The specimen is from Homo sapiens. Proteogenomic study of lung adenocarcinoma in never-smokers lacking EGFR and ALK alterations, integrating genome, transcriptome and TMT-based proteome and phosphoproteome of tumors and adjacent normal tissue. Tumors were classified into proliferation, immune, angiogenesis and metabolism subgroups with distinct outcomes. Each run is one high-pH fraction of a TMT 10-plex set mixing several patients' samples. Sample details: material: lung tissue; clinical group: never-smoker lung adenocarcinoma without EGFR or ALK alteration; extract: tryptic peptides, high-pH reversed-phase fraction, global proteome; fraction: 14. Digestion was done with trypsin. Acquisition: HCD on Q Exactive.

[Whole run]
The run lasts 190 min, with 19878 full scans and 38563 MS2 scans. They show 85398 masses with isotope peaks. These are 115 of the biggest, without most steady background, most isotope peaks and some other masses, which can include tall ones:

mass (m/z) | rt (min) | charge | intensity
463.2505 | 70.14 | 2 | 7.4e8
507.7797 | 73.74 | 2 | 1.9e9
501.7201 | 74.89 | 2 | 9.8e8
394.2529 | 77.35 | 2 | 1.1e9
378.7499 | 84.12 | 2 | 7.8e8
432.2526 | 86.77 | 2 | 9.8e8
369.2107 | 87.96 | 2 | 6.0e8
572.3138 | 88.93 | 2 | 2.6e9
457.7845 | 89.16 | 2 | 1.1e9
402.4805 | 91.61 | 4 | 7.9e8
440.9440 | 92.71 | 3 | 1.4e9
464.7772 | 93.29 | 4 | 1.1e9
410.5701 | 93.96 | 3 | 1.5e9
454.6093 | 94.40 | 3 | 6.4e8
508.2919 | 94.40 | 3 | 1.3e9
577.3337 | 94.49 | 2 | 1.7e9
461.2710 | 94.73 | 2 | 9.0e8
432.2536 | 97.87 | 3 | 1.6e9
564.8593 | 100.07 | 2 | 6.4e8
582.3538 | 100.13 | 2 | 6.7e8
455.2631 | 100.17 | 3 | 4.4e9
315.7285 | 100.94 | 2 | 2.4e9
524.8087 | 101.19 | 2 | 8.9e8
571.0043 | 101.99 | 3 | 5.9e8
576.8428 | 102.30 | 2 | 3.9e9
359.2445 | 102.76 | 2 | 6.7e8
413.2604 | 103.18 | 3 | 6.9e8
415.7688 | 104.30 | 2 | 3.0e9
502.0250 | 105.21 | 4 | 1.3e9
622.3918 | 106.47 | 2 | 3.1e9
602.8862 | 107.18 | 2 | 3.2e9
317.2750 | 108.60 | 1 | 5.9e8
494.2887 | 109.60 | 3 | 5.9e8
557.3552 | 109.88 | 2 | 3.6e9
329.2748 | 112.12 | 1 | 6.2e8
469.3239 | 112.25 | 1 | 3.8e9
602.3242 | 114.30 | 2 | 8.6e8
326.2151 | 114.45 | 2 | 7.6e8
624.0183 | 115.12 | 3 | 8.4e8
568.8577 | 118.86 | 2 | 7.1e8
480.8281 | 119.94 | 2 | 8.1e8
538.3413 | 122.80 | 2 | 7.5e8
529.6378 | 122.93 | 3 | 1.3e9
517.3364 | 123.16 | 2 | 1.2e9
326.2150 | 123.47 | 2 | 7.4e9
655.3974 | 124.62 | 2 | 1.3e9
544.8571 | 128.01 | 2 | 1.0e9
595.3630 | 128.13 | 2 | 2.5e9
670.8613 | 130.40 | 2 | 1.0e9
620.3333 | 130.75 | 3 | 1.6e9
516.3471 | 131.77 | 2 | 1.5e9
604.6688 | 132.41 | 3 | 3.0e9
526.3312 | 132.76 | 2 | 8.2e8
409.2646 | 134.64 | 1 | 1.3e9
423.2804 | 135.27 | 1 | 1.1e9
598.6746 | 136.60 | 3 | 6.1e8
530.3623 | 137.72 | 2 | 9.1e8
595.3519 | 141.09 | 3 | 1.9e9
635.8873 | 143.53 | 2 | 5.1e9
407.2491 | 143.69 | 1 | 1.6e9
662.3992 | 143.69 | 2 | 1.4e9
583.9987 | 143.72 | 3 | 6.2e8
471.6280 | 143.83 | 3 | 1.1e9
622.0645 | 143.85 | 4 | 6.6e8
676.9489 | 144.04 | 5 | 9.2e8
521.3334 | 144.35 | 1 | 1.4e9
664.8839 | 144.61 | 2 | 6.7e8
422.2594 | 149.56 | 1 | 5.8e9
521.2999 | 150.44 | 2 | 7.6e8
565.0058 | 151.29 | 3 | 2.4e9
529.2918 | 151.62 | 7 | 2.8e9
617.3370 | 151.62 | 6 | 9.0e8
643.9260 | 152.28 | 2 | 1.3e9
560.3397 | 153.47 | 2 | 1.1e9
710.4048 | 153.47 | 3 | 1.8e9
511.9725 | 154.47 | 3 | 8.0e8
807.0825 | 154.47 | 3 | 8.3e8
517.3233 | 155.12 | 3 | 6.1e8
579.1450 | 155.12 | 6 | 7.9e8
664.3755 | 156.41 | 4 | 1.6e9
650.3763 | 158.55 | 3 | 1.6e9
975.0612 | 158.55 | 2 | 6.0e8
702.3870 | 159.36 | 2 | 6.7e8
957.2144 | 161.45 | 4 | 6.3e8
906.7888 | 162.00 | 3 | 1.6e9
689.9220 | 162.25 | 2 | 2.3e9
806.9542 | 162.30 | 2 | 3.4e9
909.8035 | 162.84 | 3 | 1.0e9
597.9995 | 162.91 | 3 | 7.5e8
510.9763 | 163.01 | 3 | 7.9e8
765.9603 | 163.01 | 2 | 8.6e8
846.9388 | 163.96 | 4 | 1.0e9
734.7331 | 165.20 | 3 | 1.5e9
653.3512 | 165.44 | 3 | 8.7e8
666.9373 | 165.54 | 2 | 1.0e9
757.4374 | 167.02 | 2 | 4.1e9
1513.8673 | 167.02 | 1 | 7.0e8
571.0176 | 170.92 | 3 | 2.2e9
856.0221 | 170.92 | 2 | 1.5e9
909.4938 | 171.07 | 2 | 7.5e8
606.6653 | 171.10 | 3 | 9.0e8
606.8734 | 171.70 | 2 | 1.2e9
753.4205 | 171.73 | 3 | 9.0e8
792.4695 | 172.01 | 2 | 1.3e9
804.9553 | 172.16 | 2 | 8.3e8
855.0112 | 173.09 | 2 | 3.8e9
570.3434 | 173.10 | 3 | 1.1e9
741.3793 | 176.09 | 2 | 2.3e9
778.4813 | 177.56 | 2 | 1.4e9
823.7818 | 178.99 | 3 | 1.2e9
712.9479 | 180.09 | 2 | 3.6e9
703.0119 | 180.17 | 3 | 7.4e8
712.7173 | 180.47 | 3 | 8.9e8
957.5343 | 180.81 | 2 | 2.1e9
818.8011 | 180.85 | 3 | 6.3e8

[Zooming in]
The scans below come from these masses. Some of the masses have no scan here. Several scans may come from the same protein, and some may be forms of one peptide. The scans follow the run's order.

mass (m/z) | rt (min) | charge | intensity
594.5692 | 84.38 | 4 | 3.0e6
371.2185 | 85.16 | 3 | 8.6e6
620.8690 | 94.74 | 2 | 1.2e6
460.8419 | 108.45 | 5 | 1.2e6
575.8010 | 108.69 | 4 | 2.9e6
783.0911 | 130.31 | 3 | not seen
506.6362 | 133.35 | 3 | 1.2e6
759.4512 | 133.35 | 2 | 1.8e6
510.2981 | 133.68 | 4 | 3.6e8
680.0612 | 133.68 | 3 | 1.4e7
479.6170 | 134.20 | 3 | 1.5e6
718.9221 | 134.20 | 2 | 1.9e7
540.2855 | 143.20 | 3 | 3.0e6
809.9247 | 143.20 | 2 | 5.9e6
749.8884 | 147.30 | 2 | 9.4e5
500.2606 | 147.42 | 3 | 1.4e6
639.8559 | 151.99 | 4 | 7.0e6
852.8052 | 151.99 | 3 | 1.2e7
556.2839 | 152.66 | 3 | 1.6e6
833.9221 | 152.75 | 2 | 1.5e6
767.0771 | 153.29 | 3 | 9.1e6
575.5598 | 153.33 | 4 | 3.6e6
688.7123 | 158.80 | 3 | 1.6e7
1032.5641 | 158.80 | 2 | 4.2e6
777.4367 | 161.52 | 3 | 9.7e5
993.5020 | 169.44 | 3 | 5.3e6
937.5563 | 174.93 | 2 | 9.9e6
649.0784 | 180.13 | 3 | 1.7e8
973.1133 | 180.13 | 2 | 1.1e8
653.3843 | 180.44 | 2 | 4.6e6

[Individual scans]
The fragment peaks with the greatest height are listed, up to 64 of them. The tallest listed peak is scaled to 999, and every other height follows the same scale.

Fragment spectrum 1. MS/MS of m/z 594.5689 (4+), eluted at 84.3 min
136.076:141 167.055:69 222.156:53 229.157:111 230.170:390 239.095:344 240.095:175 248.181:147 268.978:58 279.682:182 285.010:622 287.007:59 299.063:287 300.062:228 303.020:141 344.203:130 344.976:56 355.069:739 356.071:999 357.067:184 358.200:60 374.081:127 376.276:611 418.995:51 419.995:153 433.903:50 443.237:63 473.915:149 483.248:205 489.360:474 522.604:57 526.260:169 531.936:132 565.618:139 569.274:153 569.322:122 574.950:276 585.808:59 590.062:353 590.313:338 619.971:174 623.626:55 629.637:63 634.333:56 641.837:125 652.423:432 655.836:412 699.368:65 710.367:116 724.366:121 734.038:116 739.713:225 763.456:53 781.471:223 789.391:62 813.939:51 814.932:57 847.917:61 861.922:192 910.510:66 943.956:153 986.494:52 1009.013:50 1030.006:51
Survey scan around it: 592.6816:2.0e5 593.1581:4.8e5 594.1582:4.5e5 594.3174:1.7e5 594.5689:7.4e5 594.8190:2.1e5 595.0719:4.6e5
Possible peptides: {"[TMT6plex]-AREEQAQREHEEYLK[TMT6plex] with an M+1 precursor": "99%"}
Assigned peaks: 376.276 [y1], 489.360 [y2], 652.423 [y3], 781.471 [y4], 910.510 [y5], 229.157 [b2 2+], 358.200 [b4 2+], 443.237 [b9 3+], 531.936 [b11 3+], 861.922 [b12 2+], 574.950 [b12 3+], 763.456 [y4-H2O], 569.322 [b3-NH3], 655.836 [b9-NH3 2+], 724.366 [b10-NH3 2+], 590.062 [prec-NH3 4+], 136.076 [Imm-Y], 230.170 [whole tag], 590.313 [prec-NH3 4+ isotope]

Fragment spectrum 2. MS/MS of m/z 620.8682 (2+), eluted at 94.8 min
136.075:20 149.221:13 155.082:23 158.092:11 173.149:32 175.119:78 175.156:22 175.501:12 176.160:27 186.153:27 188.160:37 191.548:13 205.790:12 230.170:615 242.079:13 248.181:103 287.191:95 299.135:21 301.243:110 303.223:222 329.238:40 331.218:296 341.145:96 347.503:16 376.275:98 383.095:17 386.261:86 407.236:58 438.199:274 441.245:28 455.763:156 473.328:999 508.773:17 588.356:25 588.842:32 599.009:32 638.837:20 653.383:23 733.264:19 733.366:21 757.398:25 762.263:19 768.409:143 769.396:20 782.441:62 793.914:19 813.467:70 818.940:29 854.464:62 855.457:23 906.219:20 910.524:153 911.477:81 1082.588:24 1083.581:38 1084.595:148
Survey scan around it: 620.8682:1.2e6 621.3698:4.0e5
Possible peptides: {"[TMT6plex]-TPPGADPK[TMT6plex]": "90%"}
Assigned peaks: 376.275 [y1], 473.328 [y2], 588.356 [y3], 813.467 [y6], 407.236 [y6 2+], 910.524 [y7], 455.763 [y7 2+], 331.218 [b1], 653.383 [b5], 768.409 [b6], 303.223 [a1], 155.082 [internal-PG], 341.145 [internal-PGAD], 438.199 [internal-PPGAD], 230.170 [whole tag]

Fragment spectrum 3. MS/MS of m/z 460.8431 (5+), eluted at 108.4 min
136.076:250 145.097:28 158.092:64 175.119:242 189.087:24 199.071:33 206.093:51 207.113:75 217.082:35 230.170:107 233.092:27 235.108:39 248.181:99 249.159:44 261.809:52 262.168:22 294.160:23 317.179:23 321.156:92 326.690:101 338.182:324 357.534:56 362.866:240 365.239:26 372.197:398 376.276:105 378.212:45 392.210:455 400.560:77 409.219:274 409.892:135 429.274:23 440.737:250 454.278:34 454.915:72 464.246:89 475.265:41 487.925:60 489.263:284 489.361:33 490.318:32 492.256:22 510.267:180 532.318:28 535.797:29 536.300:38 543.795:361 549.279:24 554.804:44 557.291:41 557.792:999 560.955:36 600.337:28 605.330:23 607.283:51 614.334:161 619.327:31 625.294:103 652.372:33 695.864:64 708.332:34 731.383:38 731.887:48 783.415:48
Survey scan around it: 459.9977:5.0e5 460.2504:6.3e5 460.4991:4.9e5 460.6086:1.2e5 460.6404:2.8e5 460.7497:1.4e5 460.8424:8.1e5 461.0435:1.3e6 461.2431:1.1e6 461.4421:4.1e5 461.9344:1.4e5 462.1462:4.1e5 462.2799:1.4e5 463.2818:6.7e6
Possible peptides: {"[TMT6plex]-RHEMPPHIYAITDTAYR": "99%"}
Assigned peaks: 175.119 [y1], 338.182 [y2], 409.219 [y3], 510.267 [y4], 625.294 [y5], 262.168 [b2 2+], 652.372 [b3], 326.690 [b3 2+], 783.415 [b4], 392.210 [b4 2+], 261.809 [b4 3+], 440.737 [b5 2+], 294.160 [b5 3+], 489.263 [b6 2+], 557.792 [b7 2+], 372.197 [b7 3+], 614.334 [b8 2+], 409.892 [b8 3+], 695.864 [b9 2+], 464.246 [b9 3+], 731.383 [b10 2+], 487.925 [b10 3+], 158.092 [y1-NH3], 321.156 [y2-NH3], 492.256 [y4-H2O], 607.283 [y5-H2O], 708.332 [y6-H2O], 549.279 [b7-NH3 2+], 605.330 [b8-H2O 2+], 189.087 [internal-TD-CO], 199.071 [internal-TD-H2O], 207.113 [internal-YA-CO], 217.082 [internal-TD], 235.108 [internal-YA], 136.076 [Imm-Y], 230.170 [whole tag], 731.887 [b10 2+ isotope]

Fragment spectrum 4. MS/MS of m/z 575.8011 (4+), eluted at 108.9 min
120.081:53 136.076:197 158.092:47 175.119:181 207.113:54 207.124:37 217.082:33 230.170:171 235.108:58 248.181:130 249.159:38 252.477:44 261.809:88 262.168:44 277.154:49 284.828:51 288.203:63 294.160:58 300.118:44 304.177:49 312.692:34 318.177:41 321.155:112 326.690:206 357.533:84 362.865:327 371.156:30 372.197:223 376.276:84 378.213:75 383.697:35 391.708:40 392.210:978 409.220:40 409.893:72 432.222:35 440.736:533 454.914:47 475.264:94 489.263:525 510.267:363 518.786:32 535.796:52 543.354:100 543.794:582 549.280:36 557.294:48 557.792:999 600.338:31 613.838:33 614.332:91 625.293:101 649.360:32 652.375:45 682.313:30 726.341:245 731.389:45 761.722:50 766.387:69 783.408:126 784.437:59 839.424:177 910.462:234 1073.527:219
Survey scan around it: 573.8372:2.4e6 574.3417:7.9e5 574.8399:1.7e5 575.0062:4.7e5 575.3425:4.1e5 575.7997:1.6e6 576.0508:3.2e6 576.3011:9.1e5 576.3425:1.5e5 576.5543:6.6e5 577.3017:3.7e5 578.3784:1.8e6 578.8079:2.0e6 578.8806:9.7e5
Same neutral mass as scan 3, at another charge. The peaks in common include that scan's b7 3+, b8 2+, b8 3+, b10 2+, y1, y3, y4 and y5.
Possible peptides: {"[TMT6plex]-RHEMPPHIYAITDTAYR": "99%"}
Assigned peaks: 175.119 [y1], 409.220 [y3], 510.267 [y4], 625.293 [y5], 726.341 [y6], 839.424 [y7], 910.462 [y8], 1073.527 [y9], 262.168 [b2 2+], 652.375 [b3], 326.690 [b3 2+], 783.408 [b4], 392.210 [b4 2+], 261.809 [b4 3+], 440.736 [b5 2+], 294.160 [b5 3+], 489.263 [b6 2+], 557.792 [b7 2+], 372.197 [b7 3+], 614.332 [b8 2+], 409.893 [b8 3+], 731.389 [b10 2+], 158.092 [y1-NH3], 321.155 [y2-NH3], 318.177 [b3-NH3 2+], 766.387 [b4-NH3], 383.697 [b4-NH3 2+], 432.222 [b5-NH3 2+], 549.280 [b7-NH3 2+], 207.113 [internal-YA-CO], 217.082 [internal-TD], 235.108 [internal-YA], 249.159 [internal-IY-CO], 277.154 [internal-IY], 136.076 [Imm-Y], 230.170 [whole tag]

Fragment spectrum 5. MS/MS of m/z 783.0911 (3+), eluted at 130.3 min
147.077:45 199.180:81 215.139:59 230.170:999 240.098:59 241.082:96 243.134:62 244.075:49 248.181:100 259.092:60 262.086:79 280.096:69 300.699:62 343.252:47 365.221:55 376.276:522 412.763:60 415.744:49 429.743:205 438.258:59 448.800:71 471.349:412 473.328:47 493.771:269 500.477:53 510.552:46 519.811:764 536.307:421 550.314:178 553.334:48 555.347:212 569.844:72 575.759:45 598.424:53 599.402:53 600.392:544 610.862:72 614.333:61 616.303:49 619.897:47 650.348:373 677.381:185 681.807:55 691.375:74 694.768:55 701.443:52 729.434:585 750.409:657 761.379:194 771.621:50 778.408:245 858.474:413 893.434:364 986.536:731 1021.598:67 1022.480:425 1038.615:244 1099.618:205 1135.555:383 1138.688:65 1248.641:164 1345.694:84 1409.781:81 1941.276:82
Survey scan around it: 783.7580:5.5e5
Possible peptides: {"K[TMT6plex]LEEEQIILEDQNC[Carbamidomethyl]K[TMT6plex]": "98%"}
Assigned peaks: 376.276 [y1], 536.307 [y2], 650.348 [y3], 778.408 [y4], 893.434 [y5], 1022.480 [y6], 1135.555 [y7], 1248.641 [y8], 471.349 [b2], 600.392 [b3], 300.699 [b3 2+], 729.434 [b4], 365.221 [b4 2+], 858.474 [b5], 429.743 [b5 2+], 986.536 [b6], 493.771 [b6 2+], 1099.618 [b7], 550.314 [b7 2+], 761.379 [y4-NH3], 701.443 [a4], 215.139 [internal-LE-CO], 241.082 [internal-EE-H2O], 243.134 [internal-LE], 259.092 [internal-EE], 230.170 [whole tag]

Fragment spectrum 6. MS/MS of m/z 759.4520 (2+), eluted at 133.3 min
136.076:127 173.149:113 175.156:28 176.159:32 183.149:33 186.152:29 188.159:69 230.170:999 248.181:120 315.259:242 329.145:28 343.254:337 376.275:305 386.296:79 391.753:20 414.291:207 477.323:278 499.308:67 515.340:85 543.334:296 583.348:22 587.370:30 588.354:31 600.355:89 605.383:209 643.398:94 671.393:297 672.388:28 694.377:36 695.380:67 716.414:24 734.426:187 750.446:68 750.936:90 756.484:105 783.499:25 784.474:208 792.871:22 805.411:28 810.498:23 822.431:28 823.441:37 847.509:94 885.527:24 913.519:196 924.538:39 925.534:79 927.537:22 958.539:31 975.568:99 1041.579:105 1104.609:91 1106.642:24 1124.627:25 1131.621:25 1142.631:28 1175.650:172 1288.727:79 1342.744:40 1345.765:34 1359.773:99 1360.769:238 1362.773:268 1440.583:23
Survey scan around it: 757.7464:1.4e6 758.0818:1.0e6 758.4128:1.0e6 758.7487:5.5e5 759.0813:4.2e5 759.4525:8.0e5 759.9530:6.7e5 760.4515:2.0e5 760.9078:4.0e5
Possible peptides: {"[TMT6plex]-LAEQLEQTK[TMT6plex]": "99%"}
Assigned peaks: 376.275 [y1], 477.323 [y2], 605.383 [y3], 734.426 [y4], 847.509 [y5], 975.568 [y6], 1104.609 [y7], 1175.650 [y8], 343.254 [b1], 414.291 [b2], 543.334 [b3], 671.393 [b4], 784.474 [b5], 913.519 [b6], 1041.579 [b7], 1142.631 [b8], 587.370 [y3-H2O], 588.354 [y3-NH3], 716.414 [y4-H2O], 958.539 [y6-NH3], 315.259 [a1], 386.296 [a2], 515.340 [a3], 643.398 [a4], 756.484 [a5], 885.527 [a6], 750.446 [prec-H2O 2+], 750.936 [prec-NH3 2+], 329.145 [internal-AEQ], 230.170 [whole tag]

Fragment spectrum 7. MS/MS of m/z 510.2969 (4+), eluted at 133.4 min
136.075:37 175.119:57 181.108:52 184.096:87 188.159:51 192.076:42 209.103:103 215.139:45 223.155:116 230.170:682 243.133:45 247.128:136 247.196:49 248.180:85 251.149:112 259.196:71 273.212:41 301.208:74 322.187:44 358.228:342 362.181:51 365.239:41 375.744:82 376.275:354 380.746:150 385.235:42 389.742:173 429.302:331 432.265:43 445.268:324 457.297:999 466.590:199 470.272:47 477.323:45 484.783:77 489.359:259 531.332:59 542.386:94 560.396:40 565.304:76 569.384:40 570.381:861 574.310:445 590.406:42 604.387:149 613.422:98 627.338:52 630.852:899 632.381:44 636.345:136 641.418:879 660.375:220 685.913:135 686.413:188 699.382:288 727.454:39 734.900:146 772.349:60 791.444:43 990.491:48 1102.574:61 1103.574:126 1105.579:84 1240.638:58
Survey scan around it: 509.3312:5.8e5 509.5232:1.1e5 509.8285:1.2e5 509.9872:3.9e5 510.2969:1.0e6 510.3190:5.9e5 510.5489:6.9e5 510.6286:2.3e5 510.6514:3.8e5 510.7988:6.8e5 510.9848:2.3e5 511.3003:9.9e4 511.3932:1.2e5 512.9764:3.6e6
Possible peptides: {"[TMT6plex]-AGVLAHLEEERDLK[TMT6plex]": "99%"}
Assigned peaks: 376.275 [y1], 489.359 [y2], 604.387 [y3], 380.746 [y4 2+], 445.268 [y5 2+], 574.310 [y7 2+], 630.852 [y8 2+], 699.382 [y9 2+], 466.590 [y9 3+], 734.900 [y10 2+], 791.444 [y11 2+], 301.208 [b1], 358.228 [b2], 457.297 [b3], 570.381 [b4], 641.418 [b5], 389.742 [b6 2+], 565.304 [y7-H2O 2+], 273.212 [a1], 429.302 [a3], 542.386 [a4], 613.422 [a5], 181.108 [internal-AH-CO], 209.103 [internal-AH], 215.139 [internal-LE-CO], 223.155 [internal-HL-CO], 243.133 [internal-LE], 251.149 [internal-HL], 322.187 [internal-LAH], 230.170 [whole tag]

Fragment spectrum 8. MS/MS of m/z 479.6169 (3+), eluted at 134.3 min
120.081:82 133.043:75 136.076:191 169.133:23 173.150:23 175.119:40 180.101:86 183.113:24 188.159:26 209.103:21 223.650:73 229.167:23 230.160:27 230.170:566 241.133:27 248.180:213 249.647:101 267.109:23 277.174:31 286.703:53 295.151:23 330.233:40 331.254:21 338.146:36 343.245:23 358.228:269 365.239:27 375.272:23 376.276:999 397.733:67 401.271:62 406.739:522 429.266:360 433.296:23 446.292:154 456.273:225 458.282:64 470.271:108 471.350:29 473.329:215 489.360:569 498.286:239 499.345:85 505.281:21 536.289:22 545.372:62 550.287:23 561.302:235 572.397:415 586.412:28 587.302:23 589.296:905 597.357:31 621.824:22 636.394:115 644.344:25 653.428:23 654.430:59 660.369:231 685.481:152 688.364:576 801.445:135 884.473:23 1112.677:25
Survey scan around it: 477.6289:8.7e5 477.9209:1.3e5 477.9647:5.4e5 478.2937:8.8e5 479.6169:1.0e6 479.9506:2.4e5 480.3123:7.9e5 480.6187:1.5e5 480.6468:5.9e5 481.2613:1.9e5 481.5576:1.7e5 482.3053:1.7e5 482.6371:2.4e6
Possible peptides: {"[TMT6plex]-QAC[Carbamidomethyl]VLM[Oxidation]IK[TMT6plex]": "99%"}
Assigned peaks: 376.276 [y1], 489.360 [y2], 636.394 [y3], 358.228 [b1], 429.266 [b2], 589.296 [b3], 688.364 [b4], 801.445 [b5], 471.350 [y2-H2O], 572.397 [y3-CH4SO], 685.481 [y4-CH4SO], 330.233 [a1], 401.271 [a2], 561.302 [a3], 660.369 [a4], 458.282 [prec-CH4SO 3+], 133.043 [Imm-C(cam)], 230.170 [whole tag]

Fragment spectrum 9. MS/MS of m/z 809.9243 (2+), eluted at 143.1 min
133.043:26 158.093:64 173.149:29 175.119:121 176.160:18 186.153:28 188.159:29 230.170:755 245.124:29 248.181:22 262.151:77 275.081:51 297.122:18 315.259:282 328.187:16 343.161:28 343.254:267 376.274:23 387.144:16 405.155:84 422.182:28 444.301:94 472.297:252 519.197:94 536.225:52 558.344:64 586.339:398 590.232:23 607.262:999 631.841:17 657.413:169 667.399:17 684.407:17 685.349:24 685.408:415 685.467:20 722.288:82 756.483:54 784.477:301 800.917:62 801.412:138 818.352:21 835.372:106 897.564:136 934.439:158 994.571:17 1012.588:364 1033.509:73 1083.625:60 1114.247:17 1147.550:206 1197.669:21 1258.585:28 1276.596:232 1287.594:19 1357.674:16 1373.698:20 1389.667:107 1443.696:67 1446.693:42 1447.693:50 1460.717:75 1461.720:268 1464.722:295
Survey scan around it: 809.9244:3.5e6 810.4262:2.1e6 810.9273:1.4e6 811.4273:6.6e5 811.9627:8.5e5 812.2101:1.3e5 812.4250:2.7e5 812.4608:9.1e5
Possible peptides: {"[TMT6plex]-IENVVLDANC[Carbamidomethyl]SR": "99%"}
Assigned peaks: 175.119 [y1], 262.151 [y2], 422.182 [y3], 536.225 [y4], 607.262 [y5], 722.288 [y6], 835.372 [y7], 934.439 [y8], 1033.509 [y9], 1147.550 [y10], 1276.596 [y11], 343.254 [b1], 472.297 [b2], 586.339 [b3], 685.408 [b4], 784.477 [b5], 897.564 [b6], 1012.588 [b7], 1083.625 [b8], 1197.669 [b9], 158.093 [y1-NH3], 245.124 [y2-NH3], 405.155 [y3-NH3], 519.197 [y4-NH3], 590.232 [y5-NH3], 818.352 [y7-NH3], 1258.585 [y11-H2O], 667.399 [b4-H2O], 994.571 [b7-H2O], 315.259 [a1], 444.301 [a2], 558.344 [a3], 657.413 [a4], 756.483 [a5], 800.917 [prec-H2O 2+], 801.412 [prec-NH3 2+], 275.081 [internal-NC[Carbamidomethyl]], 328.187 [internal-VLD], 343.161 [internal-ENV], 133.043 [Imm-C(cam)], 230.170 [whole tag]

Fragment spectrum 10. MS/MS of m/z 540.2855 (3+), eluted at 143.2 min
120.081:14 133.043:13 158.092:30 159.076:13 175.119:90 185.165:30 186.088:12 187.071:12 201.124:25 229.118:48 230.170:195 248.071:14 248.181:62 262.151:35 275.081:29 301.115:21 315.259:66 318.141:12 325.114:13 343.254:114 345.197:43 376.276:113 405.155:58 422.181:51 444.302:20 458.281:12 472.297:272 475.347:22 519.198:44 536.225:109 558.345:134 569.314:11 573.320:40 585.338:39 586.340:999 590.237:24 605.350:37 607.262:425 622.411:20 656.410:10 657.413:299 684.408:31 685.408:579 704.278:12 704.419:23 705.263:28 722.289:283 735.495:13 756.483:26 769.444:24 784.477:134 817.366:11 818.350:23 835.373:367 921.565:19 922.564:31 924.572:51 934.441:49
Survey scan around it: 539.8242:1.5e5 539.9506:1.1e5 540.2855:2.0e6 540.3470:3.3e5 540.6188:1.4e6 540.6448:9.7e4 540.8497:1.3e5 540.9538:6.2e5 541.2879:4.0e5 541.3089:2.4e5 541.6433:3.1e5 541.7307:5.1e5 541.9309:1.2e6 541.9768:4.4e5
Same neutral mass as scan 9, at another charge and at about the same time. Shared peaks include that scan's y1, y2, y3, y4, y5, y6, y7 and y8.
Possible peptides: {"[TMT6plex]-IENVVLDANC[Carbamidomethyl]SR": "99%"}
Assigned peaks: 175.119 [y1], 262.151 [y2], 422.181 [y3], 536.225 [y4], 607.262 [y5], 722.289 [y6], 835.373 [y7], 934.441 [y8], 343.254 [b1], 472.297 [b2], 586.340 [b3], 685.408 [b4], 784.477 [b5], 158.092 [y1-NH3], 405.155 [y3-NH3], 519.198 [y4-NH3], 590.237 [y5-NH3], 704.278 [y6-H2O], 705.263 [y6-NH3], 817.366 [y7-H2O], 818.350 [y7-NH3], 569.314 [b3-NH3], 315.259 [a1], 444.302 [a2], 558.345 [a3], 657.413 [a4], 756.483 [a5], 159.076 [internal-DA-CO], 186.088 [internal-AN], 187.071 [internal-DA], 201.124 [internal-LD-CO], 229.118 [internal-LD], 248.071 [internal-C[Carbamidomethyl]S], 275.081 [internal-NC[Carbamidomethyl]], 301.115 [internal-DAN], 133.043 [Imm-C(cam)], 230.170 [whole tag]

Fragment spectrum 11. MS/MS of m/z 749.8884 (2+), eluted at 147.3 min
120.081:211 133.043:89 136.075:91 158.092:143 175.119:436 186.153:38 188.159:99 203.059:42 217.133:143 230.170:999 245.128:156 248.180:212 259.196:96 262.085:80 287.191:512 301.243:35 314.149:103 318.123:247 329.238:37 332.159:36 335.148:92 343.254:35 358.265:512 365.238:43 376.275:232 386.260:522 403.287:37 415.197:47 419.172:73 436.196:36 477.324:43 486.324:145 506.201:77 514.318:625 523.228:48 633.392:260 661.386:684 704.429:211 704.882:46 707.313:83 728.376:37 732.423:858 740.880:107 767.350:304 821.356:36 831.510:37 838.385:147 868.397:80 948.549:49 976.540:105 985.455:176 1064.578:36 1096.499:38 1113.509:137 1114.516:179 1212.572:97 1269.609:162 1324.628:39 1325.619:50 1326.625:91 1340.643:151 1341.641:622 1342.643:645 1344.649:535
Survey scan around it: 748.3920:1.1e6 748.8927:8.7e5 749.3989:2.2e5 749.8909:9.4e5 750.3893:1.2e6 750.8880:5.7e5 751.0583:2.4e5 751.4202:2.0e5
Possible peptides: {"[TMT6plex]-GVQFAPFSTC[Carbamidomethyl]R": "99%"}
Assigned peaks: 175.119 [y1], 335.148 [y2], 436.196 [y3], 523.228 [y4], 767.350 [y6], 838.385 [y7], 985.455 [y8], 1113.509 [y9], 1212.572 [y10], 287.191 [b1], 386.260 [b2], 514.318 [b3], 661.386 [b4], 732.423 [b5], 976.540 [b7], 158.092 [y1-NH3], 318.123 [y2-NH3], 419.172 [y3-NH3], 506.201 [y4-NH3], 821.356 [y7-NH3], 259.196 [a1], 358.265 [a2], 486.324 [a3], 633.392 [a4], 704.429 [a5], 948.549 [a7], 740.880 [prec-H2O 2+], 217.133 [internal-PF-CO], 245.128 [internal-PF], 262.085 [internal-TC[Carbamidomethyl]], 314.149 [internal-PFS-H2O], 332.159 [internal-PFS], 120.081 [Imm-F], 133.043 [Imm-C(cam)], 230.170 [whole tag], 1114.516 [y9 isotope]

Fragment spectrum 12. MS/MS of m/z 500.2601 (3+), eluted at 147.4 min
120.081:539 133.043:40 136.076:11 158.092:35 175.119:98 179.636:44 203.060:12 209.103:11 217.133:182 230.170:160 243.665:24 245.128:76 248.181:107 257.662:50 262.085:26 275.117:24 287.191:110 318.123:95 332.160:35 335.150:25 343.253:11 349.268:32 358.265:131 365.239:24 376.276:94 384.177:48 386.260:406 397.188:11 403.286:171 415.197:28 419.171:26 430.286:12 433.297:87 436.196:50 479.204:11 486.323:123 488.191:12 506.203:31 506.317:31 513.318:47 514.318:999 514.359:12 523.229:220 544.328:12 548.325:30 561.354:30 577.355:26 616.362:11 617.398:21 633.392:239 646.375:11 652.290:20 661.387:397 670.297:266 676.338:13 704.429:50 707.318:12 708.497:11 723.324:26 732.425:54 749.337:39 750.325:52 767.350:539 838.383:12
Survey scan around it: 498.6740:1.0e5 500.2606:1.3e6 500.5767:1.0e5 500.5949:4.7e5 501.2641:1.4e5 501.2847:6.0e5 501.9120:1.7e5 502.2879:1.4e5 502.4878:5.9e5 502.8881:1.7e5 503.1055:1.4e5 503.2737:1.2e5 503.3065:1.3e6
Same neutral mass as scan 11, at another charge and at about the same time. Shared peaks include that scan's b4, b5, y1, y2, y3, y4, y6 and y7.
Possible peptides: {"[TMT6plex]-GVQFAPFSTC[Carbamidomethyl]R": "99%"}
Assigned peaks: 175.119 [y1], 335.150 [y2], 436.196 [y3], 523.229 [y4], 670.297 [y5], 767.350 [y6], 384.177 [y6 2+], 838.383 [y7], 287.191 [b1], 386.260 [b2], 514.318 [b3], 661.387 [b4], 732.425 [b5], 158.092 [y1-NH3], 318.123 [y2-NH3], 419.171 [y3-NH3], 506.203 [y4-NH3], 652.290 [y5-H2O], 749.337 [y6-H2O], 750.325 [y6-NH3], 358.265 [a2], 486.323 [a3], 633.392 [a4], 704.429 [a5], 217.133 [internal-PF-CO], 245.128 [internal-PF], 262.085 [internal-TC[Carbamidomethyl]], 332.160 [internal-PFS], 120.081 [Imm-F], 133.043 [Imm-C(cam)], 230.170 [whole tag]

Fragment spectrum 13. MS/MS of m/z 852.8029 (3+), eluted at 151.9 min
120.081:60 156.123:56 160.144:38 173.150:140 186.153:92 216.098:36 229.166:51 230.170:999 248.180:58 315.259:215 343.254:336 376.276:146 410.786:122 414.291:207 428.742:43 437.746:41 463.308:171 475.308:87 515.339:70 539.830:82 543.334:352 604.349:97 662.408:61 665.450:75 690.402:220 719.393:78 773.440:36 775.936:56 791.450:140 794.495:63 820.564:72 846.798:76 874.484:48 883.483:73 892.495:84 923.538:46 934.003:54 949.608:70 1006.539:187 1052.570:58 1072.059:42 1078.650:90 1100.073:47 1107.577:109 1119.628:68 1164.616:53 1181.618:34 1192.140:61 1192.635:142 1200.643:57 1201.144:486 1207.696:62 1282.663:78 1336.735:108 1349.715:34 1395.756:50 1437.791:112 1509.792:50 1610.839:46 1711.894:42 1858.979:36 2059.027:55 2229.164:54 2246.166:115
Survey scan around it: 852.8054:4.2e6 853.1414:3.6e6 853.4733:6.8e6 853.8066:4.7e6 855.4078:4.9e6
Possible peptides: {"[TMT6plex]-IAEFTTNLTEEEEK[TMT6plex]SK[TMT6plex]": "99%"}
Assigned peaks: 376.276 [y1], 463.308 [y2], 820.564 [y3], 410.786 [y3 2+], 949.608 [y4], 475.308 [y4 2+], 1078.650 [y5], 539.830 [y5 2+], 1207.696 [y6], 604.349 [y6 2+], 1336.735 [y7], 1437.791 [y8], 719.393 [y8 2+], 775.936 [y9 2+], 883.483 [y11 2+], 934.003 [y12 2+], 1072.059 [y14 2+], 1107.577 [y15 2+], 343.254 [b1], 414.291 [b2], 543.334 [b3], 690.402 [b4], 791.450 [b5], 892.495 [b6], 1006.539 [b7], 1119.628 [b8], 1349.715 [b10], 773.440 [b5-H2O], 874.484 [b6-H2O], 315.259 [a1], 515.339 [a3], 662.408 [a4], 846.798 [prec-H2O 3+], 216.098 [internal-TN], 120.081 [Imm-F], 230.170 [whole tag]

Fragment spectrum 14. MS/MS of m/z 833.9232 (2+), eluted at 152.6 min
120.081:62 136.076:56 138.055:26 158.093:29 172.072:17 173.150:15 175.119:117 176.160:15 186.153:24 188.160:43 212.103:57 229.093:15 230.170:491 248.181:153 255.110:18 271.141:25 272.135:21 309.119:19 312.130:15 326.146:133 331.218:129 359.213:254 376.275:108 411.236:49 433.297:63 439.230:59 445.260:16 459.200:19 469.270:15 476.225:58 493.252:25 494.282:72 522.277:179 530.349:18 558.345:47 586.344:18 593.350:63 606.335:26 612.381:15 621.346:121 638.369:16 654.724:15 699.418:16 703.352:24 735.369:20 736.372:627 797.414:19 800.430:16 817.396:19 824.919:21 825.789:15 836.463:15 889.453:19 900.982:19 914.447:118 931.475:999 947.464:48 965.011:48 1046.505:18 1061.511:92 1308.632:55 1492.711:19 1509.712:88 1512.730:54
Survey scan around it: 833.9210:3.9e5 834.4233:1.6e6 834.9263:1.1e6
Possible peptides: {"[TMT6plex]-EYVDPNNIFGNR": "99%"}
Assigned peaks: 175.119 [y1], 493.252 [y4], 606.335 [y5], 931.475 [y8], 1046.505 [y9], 1308.632 [y11], 359.213 [b1], 522.277 [b2], 621.346 [b3], 736.372 [b4], 947.464 [b6], 1061.511 [b7], 158.093 [y1-NH3], 272.135 [y2-NH3], 476.225 [y4-NH3], 703.352 [y6-NH3], 817.396 [y7-NH3], 914.447 [y8-NH3], 331.218 [a1], 494.282 [a2], 593.350 [a3], 824.919 [prec-H2O 2+], 172.072 [internal-GN], 212.103 [internal-PN], 229.093 [internal-NN], 326.146 [internal-PNN], 439.230 [internal-PNNI], 120.081 [Imm-F], 136.076 [Imm-Y], 230.170 [whole tag]

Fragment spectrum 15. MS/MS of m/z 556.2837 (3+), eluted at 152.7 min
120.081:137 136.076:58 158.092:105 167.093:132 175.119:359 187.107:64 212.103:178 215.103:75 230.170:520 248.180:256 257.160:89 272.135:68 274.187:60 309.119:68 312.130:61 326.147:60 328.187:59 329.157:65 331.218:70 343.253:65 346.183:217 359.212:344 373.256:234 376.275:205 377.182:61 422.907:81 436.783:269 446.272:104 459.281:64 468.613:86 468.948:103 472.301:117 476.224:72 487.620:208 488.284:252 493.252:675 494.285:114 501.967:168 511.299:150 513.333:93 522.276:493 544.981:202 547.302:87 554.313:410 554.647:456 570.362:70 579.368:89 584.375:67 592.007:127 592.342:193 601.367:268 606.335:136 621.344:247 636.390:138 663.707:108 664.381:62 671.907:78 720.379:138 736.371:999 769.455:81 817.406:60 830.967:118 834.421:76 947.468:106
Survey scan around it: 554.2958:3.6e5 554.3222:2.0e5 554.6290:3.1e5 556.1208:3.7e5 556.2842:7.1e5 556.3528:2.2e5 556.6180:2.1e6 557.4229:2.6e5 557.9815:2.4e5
Same neutral mass as scan 14, in a different charge state and at about the same time. Recurring here: that scan's b1, b2, b3, b4, b6, y1, y4 and y5.
Possible peptides: {"[TMT6plex]-EYVDPNNIFGNR": "99%"}
Assigned peaks: 175.119 [y1], 346.183 [y3], 493.252 [y4], 606.335 [y5], 720.379 [y6], 834.421 [y7], 359.212 [b1], 522.276 [b2], 621.344 [b3], 736.371 [b4], 947.468 [b6], 158.092 [y1-NH3], 272.135 [y2-NH3], 329.157 [y3-NH3], 476.224 [y4-NH3], 331.218 [a1], 494.285 [a2], 187.107 [internal-VD-CO], 212.103 [internal-PN], 215.103 [internal-VD], 326.147 [internal-PNN], 120.081 [Imm-F], 136.076 [Imm-Y], 230.170 [whole tag]

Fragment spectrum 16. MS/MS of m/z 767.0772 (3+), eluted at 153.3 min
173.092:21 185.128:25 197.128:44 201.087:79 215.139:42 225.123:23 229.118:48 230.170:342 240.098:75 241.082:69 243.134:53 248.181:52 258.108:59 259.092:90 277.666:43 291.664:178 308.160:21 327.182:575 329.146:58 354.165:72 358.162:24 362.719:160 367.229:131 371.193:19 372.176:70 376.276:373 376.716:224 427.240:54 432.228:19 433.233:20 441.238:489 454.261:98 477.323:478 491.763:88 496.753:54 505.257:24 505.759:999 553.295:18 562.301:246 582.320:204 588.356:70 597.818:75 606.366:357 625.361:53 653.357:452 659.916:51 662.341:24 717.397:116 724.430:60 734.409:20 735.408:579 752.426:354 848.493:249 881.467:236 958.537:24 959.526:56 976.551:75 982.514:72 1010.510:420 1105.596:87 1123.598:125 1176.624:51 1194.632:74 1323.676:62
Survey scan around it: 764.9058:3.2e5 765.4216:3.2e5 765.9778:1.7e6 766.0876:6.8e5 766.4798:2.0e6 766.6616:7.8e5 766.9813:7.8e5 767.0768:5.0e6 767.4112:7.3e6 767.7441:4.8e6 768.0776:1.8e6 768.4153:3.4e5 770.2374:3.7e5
Possible peptides: {"[TMT6plex]-HSQAVEELAEQLEQ[Deamidated]TK[TMT6plex]": "99%"}
Assigned peaks: 376.276 [y1], 477.323 [y2], 606.366 [y3], 735.408 [y4], 848.493 [y5], 976.551 [y6], 1105.596 [y7], 553.295 [y7 2+], 1176.624 [y8], 367.229 [b1], 454.261 [b2], 582.320 [b3], 291.664 [b3 2+], 653.357 [b4], 327.182 [b4 2+], 752.426 [b5], 376.716 [b5 2+], 881.467 [b6], 441.238 [b6 2+], 1010.510 [b7], 505.759 [b7 2+], 1123.598 [b8], 562.301 [b8 2+], 1194.632 [b9], 597.818 [b9 2+], 1323.676 [b10], 662.341 [b10 2+], 588.356 [y3-H2O], 717.397 [y4-H2O], 958.537 [y6-H2O], 959.526 [y6-NH3], 734.409 [b5-H2O], 432.228 [b6-H2O 2+], 496.753 [b7-H2O 2+], 625.361 [a4], 724.430 [a5], 982.514 [a7], 173.092 [internal-AE-CO], 185.128 [internal-LA], 201.087 [internal-AE], 215.139 [internal-EL-CO], 225.123 [internal-EL-H2O], 229.118 [internal-VE], 240.098 [internal-EQ-H2O], 241.082 [internal-EE-H2O], 243.134 [internal-EL], 258.108 [internal-EQ], 259.092 [internal-EE], 329.146 [internal-AEQ], 354.165 [internal-EEL-H2O], 358.162 [internal-VEE], 371.193 [internal-EQL], 372.176 [internal-EEL], 230.170 [whole tag]

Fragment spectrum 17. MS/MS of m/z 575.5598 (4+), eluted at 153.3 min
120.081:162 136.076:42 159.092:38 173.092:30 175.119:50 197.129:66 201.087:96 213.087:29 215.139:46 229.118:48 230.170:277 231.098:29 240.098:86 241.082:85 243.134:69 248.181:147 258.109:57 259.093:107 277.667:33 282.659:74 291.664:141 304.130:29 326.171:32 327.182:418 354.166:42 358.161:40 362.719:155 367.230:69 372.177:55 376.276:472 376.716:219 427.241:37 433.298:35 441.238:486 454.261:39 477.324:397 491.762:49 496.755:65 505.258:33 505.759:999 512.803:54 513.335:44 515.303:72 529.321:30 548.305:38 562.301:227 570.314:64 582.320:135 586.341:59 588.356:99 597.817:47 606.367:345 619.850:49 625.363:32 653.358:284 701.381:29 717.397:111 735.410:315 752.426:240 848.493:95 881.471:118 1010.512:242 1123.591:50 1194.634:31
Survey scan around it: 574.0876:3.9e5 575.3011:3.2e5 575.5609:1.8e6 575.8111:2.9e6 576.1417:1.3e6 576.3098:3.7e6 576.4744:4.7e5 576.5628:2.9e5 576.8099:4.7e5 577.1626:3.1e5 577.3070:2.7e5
The same neutral mass as scan 16, in a different charge state and at about the same time. Recurring here: scan 16's b8 2+, b9, b9 2+, y1, y2, y3, y4 and y5.
Possible peptides: {"[TMT6plex]-HSQAVEELAEQLEQ[Deamidated]TK[TMT6plex]": "99%"}
Assigned peaks: 376.276 [y1], 477.324 [y2], 606.367 [y3], 735.410 [y4], 848.493 [y5], 367.230 [b1], 454.261 [b2], 582.320 [b3], 291.664 [b3 2+], 653.358 [b4], 327.182 [b4 2+], 752.426 [b5], 376.716 [b5 2+], 881.471 [b6], 441.238 [b6 2+], 1010.512 [b7], 505.759 [b7 2+], 1123.591 [b8], 562.301 [b8 2+], 1194.634 [b9], 597.817 [b9 2+], 588.356 [y3-H2O], 717.397 [y4-H2O], 282.659 [b3-H2O 2+], 496.755 [b7-H2O 2+], 625.363 [a4], 173.092 [internal-AE-CO], 201.087 [internal-AE], 213.087 [internal-Q[Deamidated]T-H2O], 215.139 [internal-EL-CO], 229.118 [internal-VE], 231.098 [internal-Q[Deamidated]T], 240.098 [internal-EQ-H2O], 241.082 [internal-EE-H2O], 243.134 [internal-EL], 258.109 [internal-EQ], 259.093 [internal-EE], 354.166 [internal-EEL-H2O], 358.161 [internal-VEE], 372.177 [internal-EEL], 230.170 [whole tag]

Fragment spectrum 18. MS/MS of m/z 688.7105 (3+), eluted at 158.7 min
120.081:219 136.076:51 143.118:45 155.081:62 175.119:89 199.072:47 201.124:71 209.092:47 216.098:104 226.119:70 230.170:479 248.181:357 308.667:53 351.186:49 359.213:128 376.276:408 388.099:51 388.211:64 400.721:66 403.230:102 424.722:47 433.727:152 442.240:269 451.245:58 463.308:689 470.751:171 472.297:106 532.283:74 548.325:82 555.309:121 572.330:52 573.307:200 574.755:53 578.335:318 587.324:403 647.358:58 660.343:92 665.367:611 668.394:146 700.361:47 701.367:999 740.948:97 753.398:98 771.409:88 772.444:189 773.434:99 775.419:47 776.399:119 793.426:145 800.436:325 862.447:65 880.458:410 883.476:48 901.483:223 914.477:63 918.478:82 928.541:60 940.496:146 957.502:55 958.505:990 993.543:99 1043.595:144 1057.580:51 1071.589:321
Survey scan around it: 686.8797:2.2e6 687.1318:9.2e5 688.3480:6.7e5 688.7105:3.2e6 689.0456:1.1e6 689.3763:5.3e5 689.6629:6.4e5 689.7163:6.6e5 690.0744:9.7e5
Possible peptides: {"[TMT6plex]-ELDNVTGLLSQSDSK[TMT6plex]": "99%"}
Assigned peaks: 376.276 [y1], 463.308 [y2], 578.335 [y3], 665.367 [y4], 793.426 [y5], 880.458 [y6], 993.543 [y7], 359.213 [b1], 472.297 [b2], 587.324 [b3], 701.367 [b4], 800.436 [b5], 901.483 [b6], 958.505 [b7], 1071.589 [b8], 647.358 [y4-H2O], 775.419 [y5-H2O], 776.399 [y5-NH3], 388.211 [y5-H2O 2+], 862.447 [y6-H2O], 883.476 [b6-H2O], 940.496 [b7-H2O], 772.444 [a5], 1043.595 [a8], 201.124 [internal-VT], 216.098 [internal-SQ], 230.170 [whole tag]

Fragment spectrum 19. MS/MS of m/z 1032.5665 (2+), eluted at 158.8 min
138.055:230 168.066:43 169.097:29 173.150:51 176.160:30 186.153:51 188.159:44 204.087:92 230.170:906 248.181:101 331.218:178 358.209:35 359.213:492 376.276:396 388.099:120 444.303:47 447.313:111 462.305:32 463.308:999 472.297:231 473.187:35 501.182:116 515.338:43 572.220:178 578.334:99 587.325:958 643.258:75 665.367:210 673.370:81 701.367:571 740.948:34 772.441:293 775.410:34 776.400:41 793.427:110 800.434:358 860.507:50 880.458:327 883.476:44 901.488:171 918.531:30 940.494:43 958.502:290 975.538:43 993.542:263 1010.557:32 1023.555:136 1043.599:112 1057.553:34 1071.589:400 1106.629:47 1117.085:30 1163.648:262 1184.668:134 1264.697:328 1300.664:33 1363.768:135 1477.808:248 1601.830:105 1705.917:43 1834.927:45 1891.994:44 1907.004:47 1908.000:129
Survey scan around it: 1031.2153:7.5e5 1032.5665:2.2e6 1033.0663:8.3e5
Same neutral mass as scan 18, at another charge and at about the same time. Recurring here: scan 18's b8, y1, y2, y3, y4, y5, y6 and y7.
Possible peptides: {"[TMT6plex]-ELDNVTGLLSQSDSK[TMT6plex]": "99%"}
Assigned peaks: 376.276 [y1], 463.308 [y2], 578.334 [y3], 665.367 [y4], 793.427 [y5], 880.458 [y6], 993.542 [y7], 1106.629 [y8], 1163.648 [y9], 1264.697 [y10], 1363.768 [y11], 1477.808 [y12], 1705.917 [y14], 359.213 [b1], 472.297 [b2], 587.325 [b3], 701.367 [b4], 800.434 [b5], 901.488 [b6], 958.502 [b7], 1071.589 [b8], 1184.668 [b9], 1601.830 [b13], 775.410 [y5-H2O], 776.400 [y5-NH3], 975.538 [y7-H2O], 883.476 [b6-H2O], 940.494 [b7-H2O], 331.218 [a1], 444.303 [a2], 673.370 [a4], 772.441 [a5], 1043.599 [a8], 1023.555 [prec-H2O 2+], 230.170 [whole tag]

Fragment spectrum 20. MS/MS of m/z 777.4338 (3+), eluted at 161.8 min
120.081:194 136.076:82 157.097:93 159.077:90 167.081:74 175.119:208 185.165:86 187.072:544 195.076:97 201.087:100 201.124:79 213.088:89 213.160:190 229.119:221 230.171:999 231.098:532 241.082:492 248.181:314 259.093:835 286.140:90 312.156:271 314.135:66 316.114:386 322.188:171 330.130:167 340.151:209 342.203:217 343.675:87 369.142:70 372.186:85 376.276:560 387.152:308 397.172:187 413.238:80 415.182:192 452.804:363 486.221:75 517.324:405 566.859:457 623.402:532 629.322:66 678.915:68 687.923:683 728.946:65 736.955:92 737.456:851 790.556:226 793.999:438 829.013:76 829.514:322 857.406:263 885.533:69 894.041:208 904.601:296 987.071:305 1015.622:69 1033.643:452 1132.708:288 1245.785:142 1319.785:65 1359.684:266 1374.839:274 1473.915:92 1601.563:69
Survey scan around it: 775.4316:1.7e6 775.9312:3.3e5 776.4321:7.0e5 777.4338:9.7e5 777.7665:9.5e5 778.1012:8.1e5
Possible peptides: {"EEVGEEAIVELVENGK[TMT6plex]K[TMT6plex]": "99%"}
Assigned peaks: 376.276 [y1], 790.556 [y3], 904.601 [y4], 452.804 [y4 2+], 1033.643 [y5], 517.324 [y5 2+], 1132.708 [y6], 566.859 [y6 2+], 1245.785 [y7], 623.402 [y7 2+], 1374.839 [y8], 687.923 [y8 2+], 1473.915 [y9], 737.456 [y9 2+], 793.999 [y10 2+], 829.514 [y11 2+], 894.041 [y12 2+], 987.071 [y14 2+], 259.093 [b2], 415.182 [b4], 1015.622 [y5-H2O], 678.915 [y8-H2O 2+], 728.946 [y9-NH3 2+], 885.533 [y12-NH3 2+], 241.082 [b2-H2O], 340.151 [b3-H2O], 397.172 [b4-H2O], 231.098 [a2], 157.097 [internal-VG], 159.077 [internal-GE-CO], 185.165 [internal-IV-CO], 187.072 [internal-GE], 201.087 [internal-EA], 201.124 [internal-EV-CO], 213.160 [internal-IV], 229.119 [internal-EV], 286.140 [internal-EVG], 316.114 [internal-GEE], 330.130 [internal-EEA], 342.203 [internal-IVE], 387.152 [internal-GEEA], 413.238 [internal-EAIV], 230.171 [whole tag]

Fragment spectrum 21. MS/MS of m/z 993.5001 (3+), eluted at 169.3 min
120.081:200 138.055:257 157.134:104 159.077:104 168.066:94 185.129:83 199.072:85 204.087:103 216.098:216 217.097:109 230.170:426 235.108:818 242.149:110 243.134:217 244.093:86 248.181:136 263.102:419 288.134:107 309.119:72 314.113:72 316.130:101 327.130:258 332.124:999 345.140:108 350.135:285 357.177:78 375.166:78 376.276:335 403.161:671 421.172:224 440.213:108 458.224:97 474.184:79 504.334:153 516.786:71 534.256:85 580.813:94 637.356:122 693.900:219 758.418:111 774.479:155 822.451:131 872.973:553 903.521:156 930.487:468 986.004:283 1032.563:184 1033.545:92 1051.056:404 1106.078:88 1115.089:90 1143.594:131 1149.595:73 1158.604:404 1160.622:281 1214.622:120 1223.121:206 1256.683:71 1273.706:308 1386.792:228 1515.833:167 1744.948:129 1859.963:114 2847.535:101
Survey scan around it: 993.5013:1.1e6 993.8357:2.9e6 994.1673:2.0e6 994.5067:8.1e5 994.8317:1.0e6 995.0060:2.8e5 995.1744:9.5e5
Possible peptides: {"DFSALESQLQDTQELLQEENRQK[TMT6plex]": "99%"}
Assigned peaks: 376.276 [y1], 504.334 [y2], 774.479 [y4], 903.521 [y5], 1032.563 [y6], 516.786 [y6 2+], 1160.622 [y7], 580.813 [y7 2+], 1273.706 [y8], 637.356 [y8 2+], 1386.792 [y9], 693.900 [y9 2+], 1515.833 [y10], 758.418 [y10 2+], 822.451 [y11 2+], 1744.948 [y12], 872.973 [y12 2+], 1859.963 [y13], 930.487 [y13 2+], 1051.056 [y15 2+], 1115.089 [y16 2+], 1158.604 [y17 2+], 1223.121 [y18 2+], 263.102 [b2], 350.135 [b3], 421.172 [b4], 534.256 [b5], 1143.594 [y7-NH3], 1256.683 [y8-NH3], 986.004 [y14-NH3 2+], 1106.078 [y16-H2O 2+], 1149.595 [y17-H2O 2+], 1214.622 [y18-NH3 2+], 332.124 [b3-H2O], 403.161 [b4-H2O], 235.108 [a2], 157.134 [internal-AL-CO], 159.077 [internal-SA], 185.129 [internal-AL], 216.098 [internal-SQ], 242.149 [internal-QL], 243.134 [internal-LE], 244.093 [internal-QD], 327.130 [internal-ESQ-H2O], 345.140 [internal-ESQ], 357.177 [internal-LQD], 458.224 [internal-LESQ], 474.184 [internal-DTQE], 120.081 [Imm-F], 230.170 [whole tag]

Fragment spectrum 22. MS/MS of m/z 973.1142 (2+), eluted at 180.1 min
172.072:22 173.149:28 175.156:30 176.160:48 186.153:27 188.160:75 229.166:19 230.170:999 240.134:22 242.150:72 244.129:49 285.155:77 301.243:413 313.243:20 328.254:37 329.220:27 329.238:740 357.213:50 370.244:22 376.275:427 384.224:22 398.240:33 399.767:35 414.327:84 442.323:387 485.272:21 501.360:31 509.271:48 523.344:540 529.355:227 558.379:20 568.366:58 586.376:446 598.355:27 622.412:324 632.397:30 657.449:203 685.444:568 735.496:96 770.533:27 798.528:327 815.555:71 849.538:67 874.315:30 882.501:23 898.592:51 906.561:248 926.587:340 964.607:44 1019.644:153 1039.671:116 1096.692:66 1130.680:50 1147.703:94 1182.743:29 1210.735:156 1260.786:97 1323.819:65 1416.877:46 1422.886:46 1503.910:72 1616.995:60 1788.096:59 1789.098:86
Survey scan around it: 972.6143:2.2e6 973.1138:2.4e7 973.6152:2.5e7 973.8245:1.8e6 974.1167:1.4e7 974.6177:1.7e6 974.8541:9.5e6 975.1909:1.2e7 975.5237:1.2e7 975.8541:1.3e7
Possible peptides: {"[TMT6plex]-VISGVLQLGNIVFK[TMT6plex]": "99%"}
Assigned peaks: 376.275 [y1], 523.344 [y2], 622.412 [y3], 735.496 [y4], 849.538 [y5], 906.561 [y6], 1019.644 [y7], 1147.703 [y8], 1260.786 [y9], 1416.877 [y11], 1503.910 [y12], 1616.995 [y13], 329.238 [b1], 442.323 [b2], 529.355 [b3], 586.376 [b4], 685.444 [b5], 798.528 [b6], 926.587 [b7], 1039.671 [b8], 1096.692 [b9], 1210.735 [b10], 1323.819 [b11], 1422.886 [b12], 1130.680 [y8-NH3], 568.366 [b4-H2O], 301.243 [a1], 414.327 [a2], 501.360 [a3], 558.379 [a4], 657.449 [a5], 770.533 [a6], 898.592 [a7], 1182.743 [a10], 964.607 [prec-NH3 2+], 172.072 [internal-GN], 242.150 [internal-LQ], 244.129 [internal-SGV], 285.155 [internal-LGN], 357.213 [internal-ISGV], 384.224 [internal-GNIV], 398.240 [internal-GVLQ], 230.170 [whole tag]

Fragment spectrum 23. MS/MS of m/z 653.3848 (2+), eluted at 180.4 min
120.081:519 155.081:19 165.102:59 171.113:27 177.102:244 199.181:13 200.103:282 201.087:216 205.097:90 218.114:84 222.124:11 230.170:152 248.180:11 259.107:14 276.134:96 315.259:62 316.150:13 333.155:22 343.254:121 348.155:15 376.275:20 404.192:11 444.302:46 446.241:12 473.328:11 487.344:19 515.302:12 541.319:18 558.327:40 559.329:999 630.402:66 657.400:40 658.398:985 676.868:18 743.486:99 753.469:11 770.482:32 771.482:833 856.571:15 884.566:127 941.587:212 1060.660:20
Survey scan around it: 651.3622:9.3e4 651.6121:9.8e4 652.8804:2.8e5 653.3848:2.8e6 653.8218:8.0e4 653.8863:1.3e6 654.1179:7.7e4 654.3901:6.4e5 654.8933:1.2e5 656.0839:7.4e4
Possible peptides: {"[TMT6plex]-ITDVIIGFQA": "99%"}
Assigned peaks: 218.114 [y2], 343.254 [b1], 444.302 [b2], 559.329 [b3], 658.398 [b4], 771.482 [b5], 884.566 [b6], 941.587 [b7], 200.103 [y2-H2O], 201.087 [y2-NH3], 348.155 [y3-NH3], 404.192 [y4-H2O], 541.319 [b3-H2O], 753.469 [b5-H2O], 315.259 [a1], 630.402 [a4], 743.486 [a5], 856.571 [a6], 171.113 [internal-IG], 177.102 [internal-GF-CO], 205.097 [internal-GF], 276.134 [internal-FQ], 316.150 [internal-TDV], 333.155 [internal-GFQ], 446.241 [internal-IGFQ], 120.081 [Imm-F], 230.170 [whole tag]

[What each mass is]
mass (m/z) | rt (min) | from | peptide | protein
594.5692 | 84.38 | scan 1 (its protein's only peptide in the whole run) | [TMT6plex]-AREEQAQREHEEYLK[TMT6plex] with an M+1 precursor | DDRGK1 (rests on one peptide)
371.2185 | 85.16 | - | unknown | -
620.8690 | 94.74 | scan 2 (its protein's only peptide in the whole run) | [TMT6plex]-TPPGADPK[TMT6plex] | ANAPC10 (rests on one peptide)
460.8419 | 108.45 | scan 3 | [TMT6plex]-RHEMPPHIYAITDTAYR | MYH9
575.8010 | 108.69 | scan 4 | [TMT6plex]-RHEMPPHIYAITDTAYR | MYH9
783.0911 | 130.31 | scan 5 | K[TMT6plex]LEEEQIILEDQNC[Carbamidomethyl]K[TMT6plex] | MYH9
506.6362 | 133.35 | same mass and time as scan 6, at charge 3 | [TMT6plex]-LAEQLEQTK[TMT6plex] | MYH9
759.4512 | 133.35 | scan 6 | [TMT6plex]-LAEQLEQTK[TMT6plex] | MYH9
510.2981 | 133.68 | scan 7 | [TMT6plex]-AGVLAHLEEERDLK[TMT6plex] | MYH9 (or a close relative)
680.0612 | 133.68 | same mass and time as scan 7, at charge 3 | [TMT6plex]-AGVLAHLEEERDLK[TMT6plex] | MYH9 (or a close relative)
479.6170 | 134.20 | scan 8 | [TMT6plex]-QAC[Carbamidomethyl]VLM[Oxidation]IK[TMT6plex] | MYH9
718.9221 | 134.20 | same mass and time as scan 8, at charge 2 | [TMT6plex]-QAC[Carbamidomethyl]VLM[Oxidation]IK[TMT6plex] | MYH9
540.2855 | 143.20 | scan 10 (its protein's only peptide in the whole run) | [TMT6plex]-IENVVLDANC[Carbamidomethyl]SR | PAIP1 (rests on one peptide)
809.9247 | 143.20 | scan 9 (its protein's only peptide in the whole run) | [TMT6plex]-IENVVLDANC[Carbamidomethyl]SR | PAIP1 (rests on one peptide)
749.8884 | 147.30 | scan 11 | [TMT6plex]-GVQFAPFSTC[Carbamidomethyl]R | AGPS
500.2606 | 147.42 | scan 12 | [TMT6plex]-GVQFAPFSTC[Carbamidomethyl]R | AGPS
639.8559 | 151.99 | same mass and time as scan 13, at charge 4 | [TMT6plex]-IAEFTTNLTEEEEK[TMT6plex]SK[TMT6plex] | MYH9
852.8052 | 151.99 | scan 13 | [TMT6plex]-IAEFTTNLTEEEEK[TMT6plex]SK[TMT6plex] | MYH9
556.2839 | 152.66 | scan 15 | [TMT6plex]-EYVDPNNIFGNR | AGPS
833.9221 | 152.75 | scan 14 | [TMT6plex]-EYVDPNNIFGNR | AGPS
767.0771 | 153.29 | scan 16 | [TMT6plex]-HSQAVEELAEQLEQ[Deamidated]TK[TMT6plex] | MYH9
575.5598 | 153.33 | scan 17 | [TMT6plex]-HSQAVEELAEQLEQ[Deamidated]TK[TMT6plex] | MYH9
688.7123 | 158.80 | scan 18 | [TMT6plex]-ELDNVTGLLSQSDSK[TMT6plex] | MYH9
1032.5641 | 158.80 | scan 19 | [TMT6plex]-ELDNVTGLLSQSDSK[TMT6plex] | MYH9
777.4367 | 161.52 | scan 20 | EEVGEEAIVELVENGK[TMT6plex]K[TMT6plex] | MYH9
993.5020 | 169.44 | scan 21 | DFSALESQLQDTQELLQEENRQK[TMT6plex] | MYH9
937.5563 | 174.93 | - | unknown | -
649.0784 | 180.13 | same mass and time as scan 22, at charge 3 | [TMT6plex]-VISGVLQLGNIVFK[TMT6plex] | MYH9
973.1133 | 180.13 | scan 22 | [TMT6plex]-VISGVLQLGNIVFK[TMT6plex] | MYH9
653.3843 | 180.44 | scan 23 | [TMT6plex]-ITDVIIGFQA | MYH9

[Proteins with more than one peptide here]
- Scans 3, 4, 5, 6, 7, 8, 13, 16, 17, 18, 19, 20, 21, 22 and 23: 12 peptides of Myosin-9 (MYH9, P35579). These scans cover residues 48-64, 143-159, 342-355, 738-745, 765-788, 975-989, 1001-1016, 1194-1209, 1281-1295 and 1302-1324 of its 1960 residues. 1 of the peptides could also come from a close relative.
- Scans 11, 12, 14 and 15: 2 peptides of Alkyldihydroxyacetonephosphate synthase, peroxisomal (AGPS, O00116). These scans cover residues 556-566 and 644-655 of its 658 residues.